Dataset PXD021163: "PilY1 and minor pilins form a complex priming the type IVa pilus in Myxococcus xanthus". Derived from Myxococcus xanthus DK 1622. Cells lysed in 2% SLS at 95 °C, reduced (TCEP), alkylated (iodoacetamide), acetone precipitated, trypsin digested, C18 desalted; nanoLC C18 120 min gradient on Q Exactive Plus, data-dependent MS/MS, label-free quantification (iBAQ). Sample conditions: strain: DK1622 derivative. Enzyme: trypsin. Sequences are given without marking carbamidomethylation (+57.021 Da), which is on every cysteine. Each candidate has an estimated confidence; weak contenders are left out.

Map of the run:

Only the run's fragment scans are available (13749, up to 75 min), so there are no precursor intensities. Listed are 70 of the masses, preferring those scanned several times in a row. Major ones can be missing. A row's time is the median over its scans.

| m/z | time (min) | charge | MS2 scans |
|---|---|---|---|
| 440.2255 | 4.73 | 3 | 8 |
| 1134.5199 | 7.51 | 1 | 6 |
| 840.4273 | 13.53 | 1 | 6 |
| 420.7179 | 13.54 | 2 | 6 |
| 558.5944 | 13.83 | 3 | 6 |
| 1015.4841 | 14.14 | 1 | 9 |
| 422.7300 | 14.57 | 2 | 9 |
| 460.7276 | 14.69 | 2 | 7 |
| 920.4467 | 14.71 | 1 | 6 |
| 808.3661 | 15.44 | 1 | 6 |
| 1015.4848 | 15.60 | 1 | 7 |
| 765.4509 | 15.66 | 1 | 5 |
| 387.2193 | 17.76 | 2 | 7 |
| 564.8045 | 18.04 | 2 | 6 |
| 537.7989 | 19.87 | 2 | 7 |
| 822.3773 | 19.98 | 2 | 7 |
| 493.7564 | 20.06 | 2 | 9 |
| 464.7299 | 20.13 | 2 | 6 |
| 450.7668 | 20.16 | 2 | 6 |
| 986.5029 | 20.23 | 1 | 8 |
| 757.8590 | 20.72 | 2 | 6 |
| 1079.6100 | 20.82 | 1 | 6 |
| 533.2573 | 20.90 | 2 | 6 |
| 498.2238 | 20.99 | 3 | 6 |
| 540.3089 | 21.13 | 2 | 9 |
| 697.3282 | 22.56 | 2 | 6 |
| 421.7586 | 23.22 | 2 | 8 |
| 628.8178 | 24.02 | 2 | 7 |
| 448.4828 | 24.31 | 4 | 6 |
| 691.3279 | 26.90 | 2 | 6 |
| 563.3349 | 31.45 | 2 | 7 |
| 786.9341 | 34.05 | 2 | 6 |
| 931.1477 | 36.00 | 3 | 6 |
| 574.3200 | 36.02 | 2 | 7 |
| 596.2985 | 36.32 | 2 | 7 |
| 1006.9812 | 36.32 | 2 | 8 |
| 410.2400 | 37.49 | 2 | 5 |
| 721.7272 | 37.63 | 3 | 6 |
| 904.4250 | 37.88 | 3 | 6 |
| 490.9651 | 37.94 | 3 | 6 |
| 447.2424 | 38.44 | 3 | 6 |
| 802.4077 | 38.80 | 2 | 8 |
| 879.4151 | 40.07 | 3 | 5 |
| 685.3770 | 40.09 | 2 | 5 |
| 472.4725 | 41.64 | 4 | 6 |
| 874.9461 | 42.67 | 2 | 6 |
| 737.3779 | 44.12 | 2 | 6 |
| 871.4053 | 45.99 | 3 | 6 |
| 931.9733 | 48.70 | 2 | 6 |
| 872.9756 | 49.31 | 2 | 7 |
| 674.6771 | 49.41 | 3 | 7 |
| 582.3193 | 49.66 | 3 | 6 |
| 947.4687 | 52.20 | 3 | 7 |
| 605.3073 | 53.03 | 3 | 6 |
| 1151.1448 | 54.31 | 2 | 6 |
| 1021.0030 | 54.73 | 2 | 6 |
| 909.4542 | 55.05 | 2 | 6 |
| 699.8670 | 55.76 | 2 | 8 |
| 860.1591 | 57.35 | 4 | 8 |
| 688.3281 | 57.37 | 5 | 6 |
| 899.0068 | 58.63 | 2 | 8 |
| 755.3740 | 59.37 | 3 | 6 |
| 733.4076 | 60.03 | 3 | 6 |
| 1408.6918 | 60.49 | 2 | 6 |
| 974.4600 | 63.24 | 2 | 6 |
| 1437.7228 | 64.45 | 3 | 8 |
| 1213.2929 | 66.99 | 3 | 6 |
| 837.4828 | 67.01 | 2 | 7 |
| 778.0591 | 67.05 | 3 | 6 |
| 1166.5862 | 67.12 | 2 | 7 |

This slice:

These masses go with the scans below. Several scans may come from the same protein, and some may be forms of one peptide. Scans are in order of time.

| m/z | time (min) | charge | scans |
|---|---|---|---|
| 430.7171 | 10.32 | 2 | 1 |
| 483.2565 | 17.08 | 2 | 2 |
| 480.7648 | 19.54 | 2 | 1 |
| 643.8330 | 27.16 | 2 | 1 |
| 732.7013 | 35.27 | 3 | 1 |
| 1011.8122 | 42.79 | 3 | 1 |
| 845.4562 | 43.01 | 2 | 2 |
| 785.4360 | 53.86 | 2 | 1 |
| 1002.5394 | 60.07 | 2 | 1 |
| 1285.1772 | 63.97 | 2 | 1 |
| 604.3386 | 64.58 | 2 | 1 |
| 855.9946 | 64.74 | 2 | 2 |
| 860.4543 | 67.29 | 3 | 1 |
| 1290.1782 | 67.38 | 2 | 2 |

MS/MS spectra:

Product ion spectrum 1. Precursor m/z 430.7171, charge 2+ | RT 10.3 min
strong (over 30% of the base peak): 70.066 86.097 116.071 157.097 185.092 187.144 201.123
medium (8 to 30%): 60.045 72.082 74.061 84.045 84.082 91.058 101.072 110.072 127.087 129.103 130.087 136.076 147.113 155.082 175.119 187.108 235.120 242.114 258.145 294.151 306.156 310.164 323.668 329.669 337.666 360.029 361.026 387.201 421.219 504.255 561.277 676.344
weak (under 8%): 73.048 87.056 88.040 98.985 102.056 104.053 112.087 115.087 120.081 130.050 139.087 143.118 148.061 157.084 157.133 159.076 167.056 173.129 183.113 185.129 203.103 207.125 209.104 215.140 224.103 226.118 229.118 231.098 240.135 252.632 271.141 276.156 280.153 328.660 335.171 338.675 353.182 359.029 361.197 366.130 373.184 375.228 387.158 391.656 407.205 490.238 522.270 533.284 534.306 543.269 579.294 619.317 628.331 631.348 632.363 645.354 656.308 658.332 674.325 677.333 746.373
Fragment matches: y1 (116.071) | y2 (187.108) | y4 (421.219) | y5 (522.270) | y6 (619.317) | y6++ (310.164) | y7 (676.344) | y7++ (338.675) | y8++ (387.201) | b2 (185.092) | b3 (242.114) | b7 (674.325) | b7++ (337.666) | b8++ (373.184) | y3-H2O (306.156) | y5-H2O (504.255) | y5-H2O++ (252.632) | y7-H2O (658.332) | y7-H2O++ (329.669) | b3-H2O (224.103) | b7-H2O (656.308) | b7-H2O++ (328.660) | a1 (60.045) | a2 (157.097) | PG-CO internal (127.087) | PG internal (155.082) | PH-CO internal (207.125) | HA internal (209.104) | PH internal (235.120) | PGPT internal (353.182) | TPHA internal (407.205) | imm(P) (70.066) | imm(T) (74.061) | imm(H) (110.072)
Candidates: {"SPGPTPHAP": "99%"}

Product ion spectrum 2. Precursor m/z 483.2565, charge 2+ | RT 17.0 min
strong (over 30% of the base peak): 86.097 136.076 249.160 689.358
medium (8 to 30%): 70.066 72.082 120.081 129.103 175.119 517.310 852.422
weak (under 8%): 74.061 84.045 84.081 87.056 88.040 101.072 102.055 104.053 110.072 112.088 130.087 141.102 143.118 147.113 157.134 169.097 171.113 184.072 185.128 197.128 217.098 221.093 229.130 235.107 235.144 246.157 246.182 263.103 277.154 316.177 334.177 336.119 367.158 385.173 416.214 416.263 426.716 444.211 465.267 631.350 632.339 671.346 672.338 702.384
Fragment matches: y1 (175.119) | y2 (246.157) | y4 (416.263) | y5 (517.310) | y6 (632.339) | y7 (689.358) | y8 (852.422) | y8++ (426.716) | b2 (277.154) | b3 (334.177) | y2-NH3 (229.130) | y7-H2O (671.346) | y7-NH3 (672.338) | a2 (249.160) | GI-CO internal (143.118) | IA-CO internal (157.134) | GI internal (171.113) | IA internal (185.128) | YG internal (221.093) | YGD internal (336.119) | imm(T) (74.061) | imm(L/I) (86.097) | imm(D) (88.040) | imm(R-NH3) (112.088) | imm(Y) (136.076)
Candidates: {"LYGDTGIAR": "99%"}

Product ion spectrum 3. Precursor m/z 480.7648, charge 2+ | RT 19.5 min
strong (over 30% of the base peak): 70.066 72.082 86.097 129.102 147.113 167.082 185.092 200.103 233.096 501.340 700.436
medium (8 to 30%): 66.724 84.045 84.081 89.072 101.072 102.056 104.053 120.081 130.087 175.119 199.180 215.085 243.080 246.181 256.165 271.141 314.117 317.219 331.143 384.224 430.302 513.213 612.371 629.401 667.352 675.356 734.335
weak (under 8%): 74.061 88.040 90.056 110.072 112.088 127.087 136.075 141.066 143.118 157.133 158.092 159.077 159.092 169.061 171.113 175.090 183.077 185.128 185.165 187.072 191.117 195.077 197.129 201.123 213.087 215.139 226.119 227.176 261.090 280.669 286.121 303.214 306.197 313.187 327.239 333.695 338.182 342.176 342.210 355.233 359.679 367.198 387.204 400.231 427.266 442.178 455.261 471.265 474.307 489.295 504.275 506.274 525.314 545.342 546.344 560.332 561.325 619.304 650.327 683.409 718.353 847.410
Fragment matches: y1 (147.113) | y2 (246.181) | y3 (317.219) | y4 (430.302) | y5 (501.340) | y6 (629.401) | y7 (700.436) | b2 (261.090) | y1-H2O (129.102) | y1-NH3 (130.087) | y6-NH3 (612.371) | y7-NH3 (683.409) | y7-NH3++ (342.210) | b2-H2O (243.080) | b3-H2O (314.117) | b4-H2O (442.178) | b5-H2O (513.213) | a1 (102.056) | a2 (233.096) | AV-CO internal (143.118) | AL-CO internal (157.133) | AV internal (171.113) | AL internal (185.128) | AQ internal (200.103) | ALA internal (256.165) | AQA internal (271.141) | QAL internal (313.187) | MAQ internal (331.143) | ALAV internal (355.233) | AQAL internal (384.224) | imm(V) (72.082) | imm(E-H2O) (84.045) | imm(K-NH3) (84.081) | imm(L/I) (86.097) | imm(Q) (101.072) | imm(M) (104.053)
Candidates: {"EMAQALAVK": "99%"}

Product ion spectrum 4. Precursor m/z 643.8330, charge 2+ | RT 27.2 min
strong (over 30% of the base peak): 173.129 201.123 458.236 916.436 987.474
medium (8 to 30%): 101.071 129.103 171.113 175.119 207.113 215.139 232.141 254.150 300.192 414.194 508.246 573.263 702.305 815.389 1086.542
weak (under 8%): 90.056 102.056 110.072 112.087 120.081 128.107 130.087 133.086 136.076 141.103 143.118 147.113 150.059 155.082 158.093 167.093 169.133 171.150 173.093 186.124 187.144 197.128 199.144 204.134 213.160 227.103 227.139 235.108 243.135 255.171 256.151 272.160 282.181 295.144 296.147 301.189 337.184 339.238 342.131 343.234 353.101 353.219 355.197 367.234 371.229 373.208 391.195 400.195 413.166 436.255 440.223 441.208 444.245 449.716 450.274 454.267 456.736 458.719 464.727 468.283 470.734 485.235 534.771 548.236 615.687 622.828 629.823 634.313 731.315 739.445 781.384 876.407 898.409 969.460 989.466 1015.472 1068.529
Fragment matches: y1 (175.119) | y2 (232.141) | y4 (458.236) | y5 (573.263) | y6 (702.305) | y7 (815.389) | y8 (916.436) | y8++ (458.719) | y9 (987.474) | y10 (1086.542) | b2 (201.123) | b3 (300.192) | b4 (371.229) | y1-NH3 (158.093) | y4-H2O (440.223) | y4-NH3 (441.208) | y8-H2O++ (449.716) | y9-H2O (969.460) | y9-H2O++ (485.235) | y10-H2O (1068.529) | y10-H2O++ (534.771) | b3-H2O (282.181) | b4-H2O (353.219) | b5-H2O (454.267) | a2 (173.129) | a4 (343.234) | VA-CO internal (143.118) | AT-H2O internal (155.082) | VA internal (171.113) | VV-CO internal (171.150) | AT internal (173.093) | TL-CO internal (187.144) | TL-H2O internal (197.128) | VV internal (199.144) | TL internal (215.139) | PE internal (227.103) | LE internal (243.135) | VAT-H2O internal (254.150) | VAT internal (272.160) | EDP internal (342.131) | imm(E) (102.056) | imm(R-NH3) (112.087)
Candidates: {"TVVATLEDPEGR": "99%"}

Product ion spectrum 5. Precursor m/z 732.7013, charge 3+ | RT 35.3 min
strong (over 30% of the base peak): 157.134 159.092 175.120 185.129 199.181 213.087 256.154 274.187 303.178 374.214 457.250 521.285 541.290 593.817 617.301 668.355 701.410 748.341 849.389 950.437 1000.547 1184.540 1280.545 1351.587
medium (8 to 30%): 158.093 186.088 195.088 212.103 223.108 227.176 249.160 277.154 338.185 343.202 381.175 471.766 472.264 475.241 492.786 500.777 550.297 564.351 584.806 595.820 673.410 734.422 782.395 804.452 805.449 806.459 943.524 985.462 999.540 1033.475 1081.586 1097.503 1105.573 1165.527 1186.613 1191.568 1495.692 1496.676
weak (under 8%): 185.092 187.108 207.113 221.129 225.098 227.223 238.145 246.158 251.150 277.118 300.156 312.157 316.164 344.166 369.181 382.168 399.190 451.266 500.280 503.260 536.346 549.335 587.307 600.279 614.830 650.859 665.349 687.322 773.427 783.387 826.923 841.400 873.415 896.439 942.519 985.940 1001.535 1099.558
Fragment matches: y1 (175.120) | y2 (274.187) | y4 (503.260) | y5 (617.301) | y6 (748.341) | y7 (849.389) | y8 (950.437) | y9 (1097.503) | y10 (1184.540) | y13 (1495.692) | y15++ (873.415) | y17++ (985.462) | b2 (227.176) | b4 (451.266) | b5 (564.351) | b6 (701.410) | b8++ (457.250) | b10++ (550.297) | y1-NH3 (158.093) | y5-NH3 (600.279) | b10-H2O (1081.586) | b10-H2O++ (541.290) | b11-H2O++ (614.830) | b12-H2O++ (665.349) | a2 (199.181) | a6 (673.410) | PDV internal (312.157) | LSH internal (338.185) | PDVS internal (399.190) | SHLH internal (475.241)
Candidates: {"LLSHLHPDVSFTTMNNDVR": "99%"}

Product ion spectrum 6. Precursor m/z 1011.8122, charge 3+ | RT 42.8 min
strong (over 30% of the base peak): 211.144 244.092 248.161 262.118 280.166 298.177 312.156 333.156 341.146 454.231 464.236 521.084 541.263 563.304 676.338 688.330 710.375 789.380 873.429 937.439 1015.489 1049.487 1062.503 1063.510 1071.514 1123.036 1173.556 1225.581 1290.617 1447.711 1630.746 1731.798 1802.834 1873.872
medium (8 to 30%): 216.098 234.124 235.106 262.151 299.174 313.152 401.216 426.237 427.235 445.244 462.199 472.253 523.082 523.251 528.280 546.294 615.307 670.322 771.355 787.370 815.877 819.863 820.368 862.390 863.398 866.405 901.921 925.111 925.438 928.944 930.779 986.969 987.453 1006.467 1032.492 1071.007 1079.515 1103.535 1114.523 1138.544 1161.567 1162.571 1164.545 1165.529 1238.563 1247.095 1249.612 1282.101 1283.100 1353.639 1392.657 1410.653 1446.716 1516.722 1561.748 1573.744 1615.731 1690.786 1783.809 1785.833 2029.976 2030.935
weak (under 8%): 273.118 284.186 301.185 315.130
Fragment matches: y2 (248.161) | y4 (464.236) | y5 (563.304) | y6 (710.375) | y7 (873.429) | y9 (1138.544) | y10 (1225.581) | y11 (1353.639) | y12 (1516.722) | y13 (1573.744) | y13++ (787.370) | y14 (1630.746) | y14++ (815.877) | y15 (1731.798) | y15++ (866.405) | y16 (1802.834) | y16++ (901.921) | y17 (1873.872) | y17++ (937.439) | y18++ (986.969) | y19 (2029.976) | y19++ (1015.489) | y20++ (1079.515) | y21++ (1123.036) | y22++ (1173.556) | y23++ (1247.095) | y24++ (1290.617) | y26+++ (930.779) | b3 (244.092) | b4 (341.146) | b5 (454.231) | b6 (541.263) | b7 (688.330) | b8 (789.380) | y16-NH3 (1785.833) | y19-H2O++ (1006.467) | y20-NH3++ (1071.007) | y21-NH3++ (1114.523) | y22-H2O++ (1164.545) | y23-NH3++ (1238.563) | y24-NH3++ (1282.101) | b6-H2O (523.251) | b7-H2O (670.322) | b8-H2O (771.355) | b10-NH3 (987.453) | a3 (216.098) | a4 (313.152) | a5 (426.237) | PL internal (211.144) | SF internal (235.106) | SQG internal (273.118) | PLS-H2O internal (280.166) | PLS internal (298.177) | GVAA internal (299.174) | PLSF internal (445.244) | PLSFT internal (546.294) | y20-NH3++ M+1 (1071.514)
Candidates: {"AGDPLSFTSQGVAATGGYQSQHYFVSETK": "99%"}

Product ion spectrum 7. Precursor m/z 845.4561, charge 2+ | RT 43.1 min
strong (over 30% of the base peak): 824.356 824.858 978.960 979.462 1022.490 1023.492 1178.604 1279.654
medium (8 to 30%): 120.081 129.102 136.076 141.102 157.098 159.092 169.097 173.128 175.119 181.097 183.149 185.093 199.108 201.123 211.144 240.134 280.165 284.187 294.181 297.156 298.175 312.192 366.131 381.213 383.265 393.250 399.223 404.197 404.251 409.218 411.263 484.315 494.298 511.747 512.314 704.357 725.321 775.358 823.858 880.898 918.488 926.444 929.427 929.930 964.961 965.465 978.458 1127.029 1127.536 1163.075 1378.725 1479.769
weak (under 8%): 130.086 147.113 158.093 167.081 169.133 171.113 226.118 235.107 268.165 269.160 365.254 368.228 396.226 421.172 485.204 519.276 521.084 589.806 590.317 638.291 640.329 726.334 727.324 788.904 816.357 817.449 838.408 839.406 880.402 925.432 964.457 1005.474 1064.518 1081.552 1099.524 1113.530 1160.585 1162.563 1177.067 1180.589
Fragment matches: y1 (147.113) | y4 (404.251) | y5 (519.276) | y6 (590.317) | y7 (704.357) | y8 (817.449) | y9 (918.488) | y10 (1081.552) | y11 (1178.604) | y11++ (589.806) | y12 (1279.654) | y12++ (640.329) | y13 (1378.725) | y14 (1479.769) | b2 (211.144) | b3 (312.192) | b4 (411.263) | y1-H2O (129.102) | y1-NH3 (130.086) | y10-NH3 (1064.518) | y11-H2O (1160.585) | b3-H2O (294.181) | b4-H2O (393.250) | b5-H2O (494.298) | a2 (183.149) | a4 (383.265) | PTV-H2O internal (280.165) | PTV internal (298.175) | PTVT internal (399.223) | imm(Y) (136.076)
Candidates: {"LPTVTPYTLNADGSLK": "99%"}

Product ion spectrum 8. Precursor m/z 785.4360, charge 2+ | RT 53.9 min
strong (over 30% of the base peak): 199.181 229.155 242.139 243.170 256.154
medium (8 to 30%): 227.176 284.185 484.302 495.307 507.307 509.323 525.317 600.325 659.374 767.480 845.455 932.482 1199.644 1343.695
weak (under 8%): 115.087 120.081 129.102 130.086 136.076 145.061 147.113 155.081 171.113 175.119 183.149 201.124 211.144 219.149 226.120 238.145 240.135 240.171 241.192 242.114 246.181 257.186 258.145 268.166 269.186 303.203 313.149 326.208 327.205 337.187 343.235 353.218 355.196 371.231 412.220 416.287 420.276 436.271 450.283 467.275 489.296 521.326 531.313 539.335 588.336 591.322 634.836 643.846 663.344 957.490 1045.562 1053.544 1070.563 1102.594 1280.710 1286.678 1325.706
Fragment matches: y1 (147.113) | y2 (246.181) | y3 (303.203) | y4 (416.287) | y5 (531.313) | y6 (588.336) | y7 (659.374) | y8 (845.455) | y9 (932.482) | y10 (1045.562) | y11 (1102.594) | y12 (1199.644) | y12++ (600.325) | y13 (1286.678) | y13++ (643.846) | y14 (1343.695) | b2 (227.176) | b4 (371.231) | y1-H2O (129.102) | y1-NH3 (130.086) | y2-NH3 (229.155) | y12-H2O++ (591.322) | y13-H2O++ (634.836) | y14-H2O++ (663.344) | b4-H2O (353.218) | a2 (199.181) | a4 (343.235) | GS internal (145.061) | PG internal (155.081) | IG internal (171.113) | LS internal (201.124) | IGS-H2O internal (240.135) | GSP internal (242.114) | IGS internal (258.145) | PGL internal (268.166) | IGSP internal (355.196)
Candidates: {"LIGSPGLSWAGDLGVK": "99%"}

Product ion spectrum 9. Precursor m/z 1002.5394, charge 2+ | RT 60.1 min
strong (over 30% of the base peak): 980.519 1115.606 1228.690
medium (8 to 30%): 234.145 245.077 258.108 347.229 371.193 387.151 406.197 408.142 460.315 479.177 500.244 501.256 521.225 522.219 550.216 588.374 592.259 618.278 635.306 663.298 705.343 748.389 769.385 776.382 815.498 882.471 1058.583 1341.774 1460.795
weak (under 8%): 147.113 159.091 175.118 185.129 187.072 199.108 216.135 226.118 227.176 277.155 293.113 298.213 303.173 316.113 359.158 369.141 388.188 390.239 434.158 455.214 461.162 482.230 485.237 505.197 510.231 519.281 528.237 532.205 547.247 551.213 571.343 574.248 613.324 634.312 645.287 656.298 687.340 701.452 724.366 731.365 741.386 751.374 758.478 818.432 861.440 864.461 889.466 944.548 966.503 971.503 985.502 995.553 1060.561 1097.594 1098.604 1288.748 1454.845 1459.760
Fragment matches: y1 (147.113) | y2 (234.145) | y3 (347.229) | y4 (460.315) | y5 (588.374) | y6 (701.452) | y7 (758.478) | y8 (815.498) | y9 (944.548) | y11 (1058.583) | y12 (1115.606) | y13 (1228.690) | y14 (1341.774) | y15 (1454.845) | b3 (258.108) | b4 (387.151) | b5 (550.216) | b6 (663.298) | b7 (776.382) | b8 (889.466) | y2-H2O (216.135) | y5-NH3 (571.343) | y12-H2O (1097.594) | b4-H2O (369.141) | b5-H2O (532.205) | b6-H2O (645.287) | b10-H2O (985.502) | a4 (359.158) | a5 (522.219) | a6 (635.306) | a7 (748.389) | AD internal (187.072) | LL internal (227.176) | DE internal (245.077) | YL internal (277.155) | EY internal (293.113) | ADE internal (316.113) | EYL-H2O internal (388.188) | YLL internal (390.239) | EYL internal (406.197) | DEY internal (408.142) | ADEY internal (479.177) | EYLL internal (519.281) | DEYL internal (521.225) | y12-H2O M+1 (1098.604)
Candidates: {"AADEYLLLGGGEGGLQLLSK": "99%"}

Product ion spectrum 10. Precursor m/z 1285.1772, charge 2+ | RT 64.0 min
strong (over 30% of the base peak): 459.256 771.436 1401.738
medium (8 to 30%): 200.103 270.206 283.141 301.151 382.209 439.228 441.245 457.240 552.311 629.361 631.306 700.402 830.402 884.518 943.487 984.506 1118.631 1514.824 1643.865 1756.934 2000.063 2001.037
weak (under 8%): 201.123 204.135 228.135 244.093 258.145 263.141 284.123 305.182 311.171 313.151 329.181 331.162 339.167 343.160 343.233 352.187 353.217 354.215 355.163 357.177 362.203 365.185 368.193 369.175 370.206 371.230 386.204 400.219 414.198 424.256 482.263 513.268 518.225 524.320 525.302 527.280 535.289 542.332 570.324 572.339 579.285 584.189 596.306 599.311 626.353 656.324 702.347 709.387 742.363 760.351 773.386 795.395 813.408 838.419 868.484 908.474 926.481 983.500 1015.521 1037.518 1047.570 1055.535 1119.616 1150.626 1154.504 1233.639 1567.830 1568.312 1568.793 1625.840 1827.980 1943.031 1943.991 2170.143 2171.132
Fragment matches: y2 (204.135) | y3 (305.182) | y4 (362.203) | y5 (459.256) | y6 (572.339) | y7 (629.361) | y8 (700.402) | y9 (771.436) | y10 (884.518) | y12 (1118.631) | y13 (1233.639) | y15 (1401.738) | y16 (1514.824) | y17 (1643.865) | y18 (1756.934) | y19 (1827.980) | y20 (1943.031) | y23 (2170.143) | b2 (200.103) | b3 (301.151) | b4 (400.219) | b5 (457.240) | b6 (570.324) | b9 (813.408) | b11 (1055.535) | y5-H2O (441.245) | y17-H2O (1625.840) | b3-H2O (283.141) | b3-NH3 (284.123) | b4-H2O (382.209) | b5-H2O (439.228) | b6-H2O (552.311) | b9-H2O (795.395) | b10-H2O (908.474) | b11-H2O (1037.518) | a6 (542.332) | TV internal (201.123) | GIG internal (228.135) | GDA internal (244.093) | TVG internal (258.145) | QTV-H2O internal (311.171) | PGTG internal (313.151) | QTV internal (329.181) | GIGD internal (343.160) | PADA internal (355.163) | IGDA internal (357.177) | TVGI internal (371.230) | QTVG internal (386.204) | PADAY internal (518.225) | PADAYI internal (631.306) | y23 M+1 (2171.132)
Candidates: {"AQTVGIGDAIELPADAYIAAGLPGTGK": "99%"}

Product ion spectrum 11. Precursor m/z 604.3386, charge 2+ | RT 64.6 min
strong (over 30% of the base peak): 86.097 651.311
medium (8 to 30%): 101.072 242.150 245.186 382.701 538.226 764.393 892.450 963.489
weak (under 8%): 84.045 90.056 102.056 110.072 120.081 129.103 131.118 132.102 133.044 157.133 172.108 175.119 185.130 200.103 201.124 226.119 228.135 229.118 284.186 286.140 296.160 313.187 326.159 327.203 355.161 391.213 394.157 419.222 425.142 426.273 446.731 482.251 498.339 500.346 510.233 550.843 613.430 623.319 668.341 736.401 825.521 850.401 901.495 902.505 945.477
Fragment matches: y1 (132.102) | y2 (245.186) | b4 (425.142) | b5 (538.226) | b6 (651.311) | b6++ (326.159) | b7 (764.393) | b7++ (382.701) | b8 (892.450) | b8++ (446.731) | b9 (963.489) | b9++ (482.251) | y4-H2O (426.273) | b9-H2O (945.477) | a5 (510.233) | a6 (623.319) | a7 (736.401) | AL-CO internal (157.133) | QA-CO internal (172.108) | AL internal (185.130) | QA internal (200.103) | DI-CO internal (201.124) | DI internal (229.118) | LQ internal (242.150) | LQA internal (313.187) | imm(Q-NH3) (84.045) | imm(L/I) (86.097) | imm(Q) (101.072) | imm(H) (110.072)
Candidates: {"HGDDILLQALL": "99%"}

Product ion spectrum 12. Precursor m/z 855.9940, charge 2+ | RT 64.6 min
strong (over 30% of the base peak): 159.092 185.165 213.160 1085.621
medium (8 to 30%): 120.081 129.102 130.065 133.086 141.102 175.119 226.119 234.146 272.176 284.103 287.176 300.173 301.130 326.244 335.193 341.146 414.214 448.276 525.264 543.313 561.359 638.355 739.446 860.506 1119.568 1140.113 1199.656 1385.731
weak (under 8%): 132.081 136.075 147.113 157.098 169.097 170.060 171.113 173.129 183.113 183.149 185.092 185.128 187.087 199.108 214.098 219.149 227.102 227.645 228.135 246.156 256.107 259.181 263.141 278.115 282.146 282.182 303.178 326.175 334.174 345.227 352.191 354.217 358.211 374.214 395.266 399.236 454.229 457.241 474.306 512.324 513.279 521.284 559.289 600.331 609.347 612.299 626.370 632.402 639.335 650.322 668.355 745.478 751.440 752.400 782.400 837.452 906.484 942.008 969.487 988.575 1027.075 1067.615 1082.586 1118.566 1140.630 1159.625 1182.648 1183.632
Fragment matches: y1 (147.113) | y2 (234.146) | y3 (335.193) | y4 (448.276) | y5 (561.359) | y6 (632.402) | y7 (745.478) | y8 (860.506) | y9 (988.575) | y10 (1085.621) | y10++ (543.313) | y11 (1199.656) | y11++ (600.331) | y12 (1385.731) | b2 (213.160) | b3 (326.244) | b4 (512.324) | b5 (626.370) | y1-H2O (129.102) | y10-H2O (1067.615) | y11-NH3 (1182.648) | b5-NH3 (609.347) | a2 (185.165) | LA internal (185.128) | PQ internal (226.119) | IW-CO internal (272.176) | IW internal (300.173) | WN internal (301.130) | PQD internal (341.146) | VIW internal (399.236) | IWN internal (414.214) | PQDL internal (454.229) | VIWN internal (513.279) | PQDLA internal (525.264) | PQDLAI internal (638.355) | imm(W) (159.092)
Candidates: {"LVIWNPQDLAIITSK": "99%"}

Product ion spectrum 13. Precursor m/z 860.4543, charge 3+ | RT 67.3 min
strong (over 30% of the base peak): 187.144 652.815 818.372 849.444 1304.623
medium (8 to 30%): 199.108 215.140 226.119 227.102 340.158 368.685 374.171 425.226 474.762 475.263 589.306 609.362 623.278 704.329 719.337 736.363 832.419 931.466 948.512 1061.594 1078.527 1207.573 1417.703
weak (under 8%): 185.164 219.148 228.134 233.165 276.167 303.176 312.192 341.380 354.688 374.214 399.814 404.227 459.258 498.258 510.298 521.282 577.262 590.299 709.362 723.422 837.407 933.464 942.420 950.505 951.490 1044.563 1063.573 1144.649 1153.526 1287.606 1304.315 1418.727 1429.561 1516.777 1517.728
Fragment matches: y2 (276.167) | y3 (404.227) | y4 (475.263) | y5 (589.306) | y6 (704.329) | y7 (818.372) | y8 (931.466) | y9 (1078.527) | y10 (1207.573) | y11 (1304.623) | y11++ (652.815) | y12 (1417.703) | y12++ (709.362) | y13 (1516.777) | b2 (215.140) | b3 (312.192) | b8 (837.407) | b9 (950.505) | b10 (1063.573) | y11-NH3 (1287.606) | b9-NH3 (933.464) | b11-H2O (1144.649) | a2 (187.144) | PE-CO internal (199.108) | PQ internal (226.119) | PE internal (227.102) | IN internal (228.134) | PEF internal (374.171) | PGELLV internal (609.362) | PQNPGE internal (623.278)
Candidates: {"TIPQNPGELLVLPEFINDNAQTR": "99%"}

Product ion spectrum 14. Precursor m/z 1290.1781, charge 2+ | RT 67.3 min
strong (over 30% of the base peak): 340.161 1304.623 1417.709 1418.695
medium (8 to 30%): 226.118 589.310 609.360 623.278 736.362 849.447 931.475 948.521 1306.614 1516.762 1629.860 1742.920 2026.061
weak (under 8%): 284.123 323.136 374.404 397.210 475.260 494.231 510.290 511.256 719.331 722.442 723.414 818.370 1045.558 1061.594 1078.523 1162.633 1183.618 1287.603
Same neutral mass as scan 13, at another charge and at about the same time. The peaks in common include that scan's y4, y5, y7, y8, y9, y11, y12 and y13.
Fragment matches: y4 (475.260) | y5 (589.310) | y7 (818.370) | y8 (931.475) | y9 (1078.523) | y11 (1304.623) | y12 (1417.709) | y13 (1516.762) | y14 (1629.860) | y15 (1742.920) | y18 (2026.061) | b11 (1162.633) | y11-NH3 (1287.603) | b10-H2O (1045.558) | PQ internal (226.118) | PGE internal (284.123) | PQN internal (340.161) | PGEL internal (397.210) | PGELL internal (510.290) | PGELLV internal (609.360) | PQNPGE internal (623.278)
Candidates: {"TIPQNPGELLVLPEFINDNAQTR": "99%"}

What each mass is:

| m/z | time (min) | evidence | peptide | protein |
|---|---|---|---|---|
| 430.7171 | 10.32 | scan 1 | SPGPTPHAP | DUF4440 domain-containing protein (Q1D5N8) |
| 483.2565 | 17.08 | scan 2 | LYGDTGIAR | DUF4440 domain-containing protein (Q1D5N8) |
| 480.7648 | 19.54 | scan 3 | EMAQALAVK | ribD |
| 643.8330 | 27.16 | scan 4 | TVVATLEDPEGR | ribD |
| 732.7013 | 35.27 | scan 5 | LLSHLHPDVSFTTMNNDVR | DUF4440 domain-containing protein (Q1D5N8) |
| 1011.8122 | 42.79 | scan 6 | AGDPLSFTSQGVAATGGYQSQHYFVSETK | Lipoprotein (Q1DBN2) |
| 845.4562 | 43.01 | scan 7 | LPTVTPYTLNADGSLK | Lipoprotein (Q1DBN2) |
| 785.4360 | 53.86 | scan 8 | LIGSPGLSWAGDLGVK | ribD |
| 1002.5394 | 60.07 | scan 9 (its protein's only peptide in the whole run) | AADEYLLLGGGEGGLQLLSK | Flagellar biosynthesis protein FliO (Q1D9K7) (rests on one peptide) |
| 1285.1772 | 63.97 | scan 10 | AQTVGIGDAIELPADAYIAAGLPGTGK | Lipoprotein (Q1DBN2) |
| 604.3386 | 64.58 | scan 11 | HGDDILLQALL | ribD |
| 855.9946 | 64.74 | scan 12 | LVIWNPQDLAIITSK | Lipoprotein (Q1DBN2) |
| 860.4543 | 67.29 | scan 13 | TIPQNPGELLVLPEFINDNAQTR | Lipoprotein (Q1DBN2) |
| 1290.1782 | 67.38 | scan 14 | TIPQNPGELLVLPEFINDNAQTR | Lipoprotein (Q1DBN2) |

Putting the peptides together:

- Scans 1, 2 and 5: 3 peptides of DUF4440 domain-containing protein (MXAN_3853, Q1D5N8). These scans cover residues 55-73, 109-117 and 199-207 of its 207 residues.
- Scans 3, 4, 8 and 11: 4 peptides of Riboflavin biosynthesis protein RibD (ribD, Q1D347). These scans cover residues 267-278, 346-370 and 377-387 of its 387 residues.
- Scans 6, 7, 10, 12, 13 and 14: 5 peptides of Lipoprotein (MXAN_1689, Q1DBN2). These scans cover residues 62-88, 96-140, 151-165 and 372-394 of its 422 residues.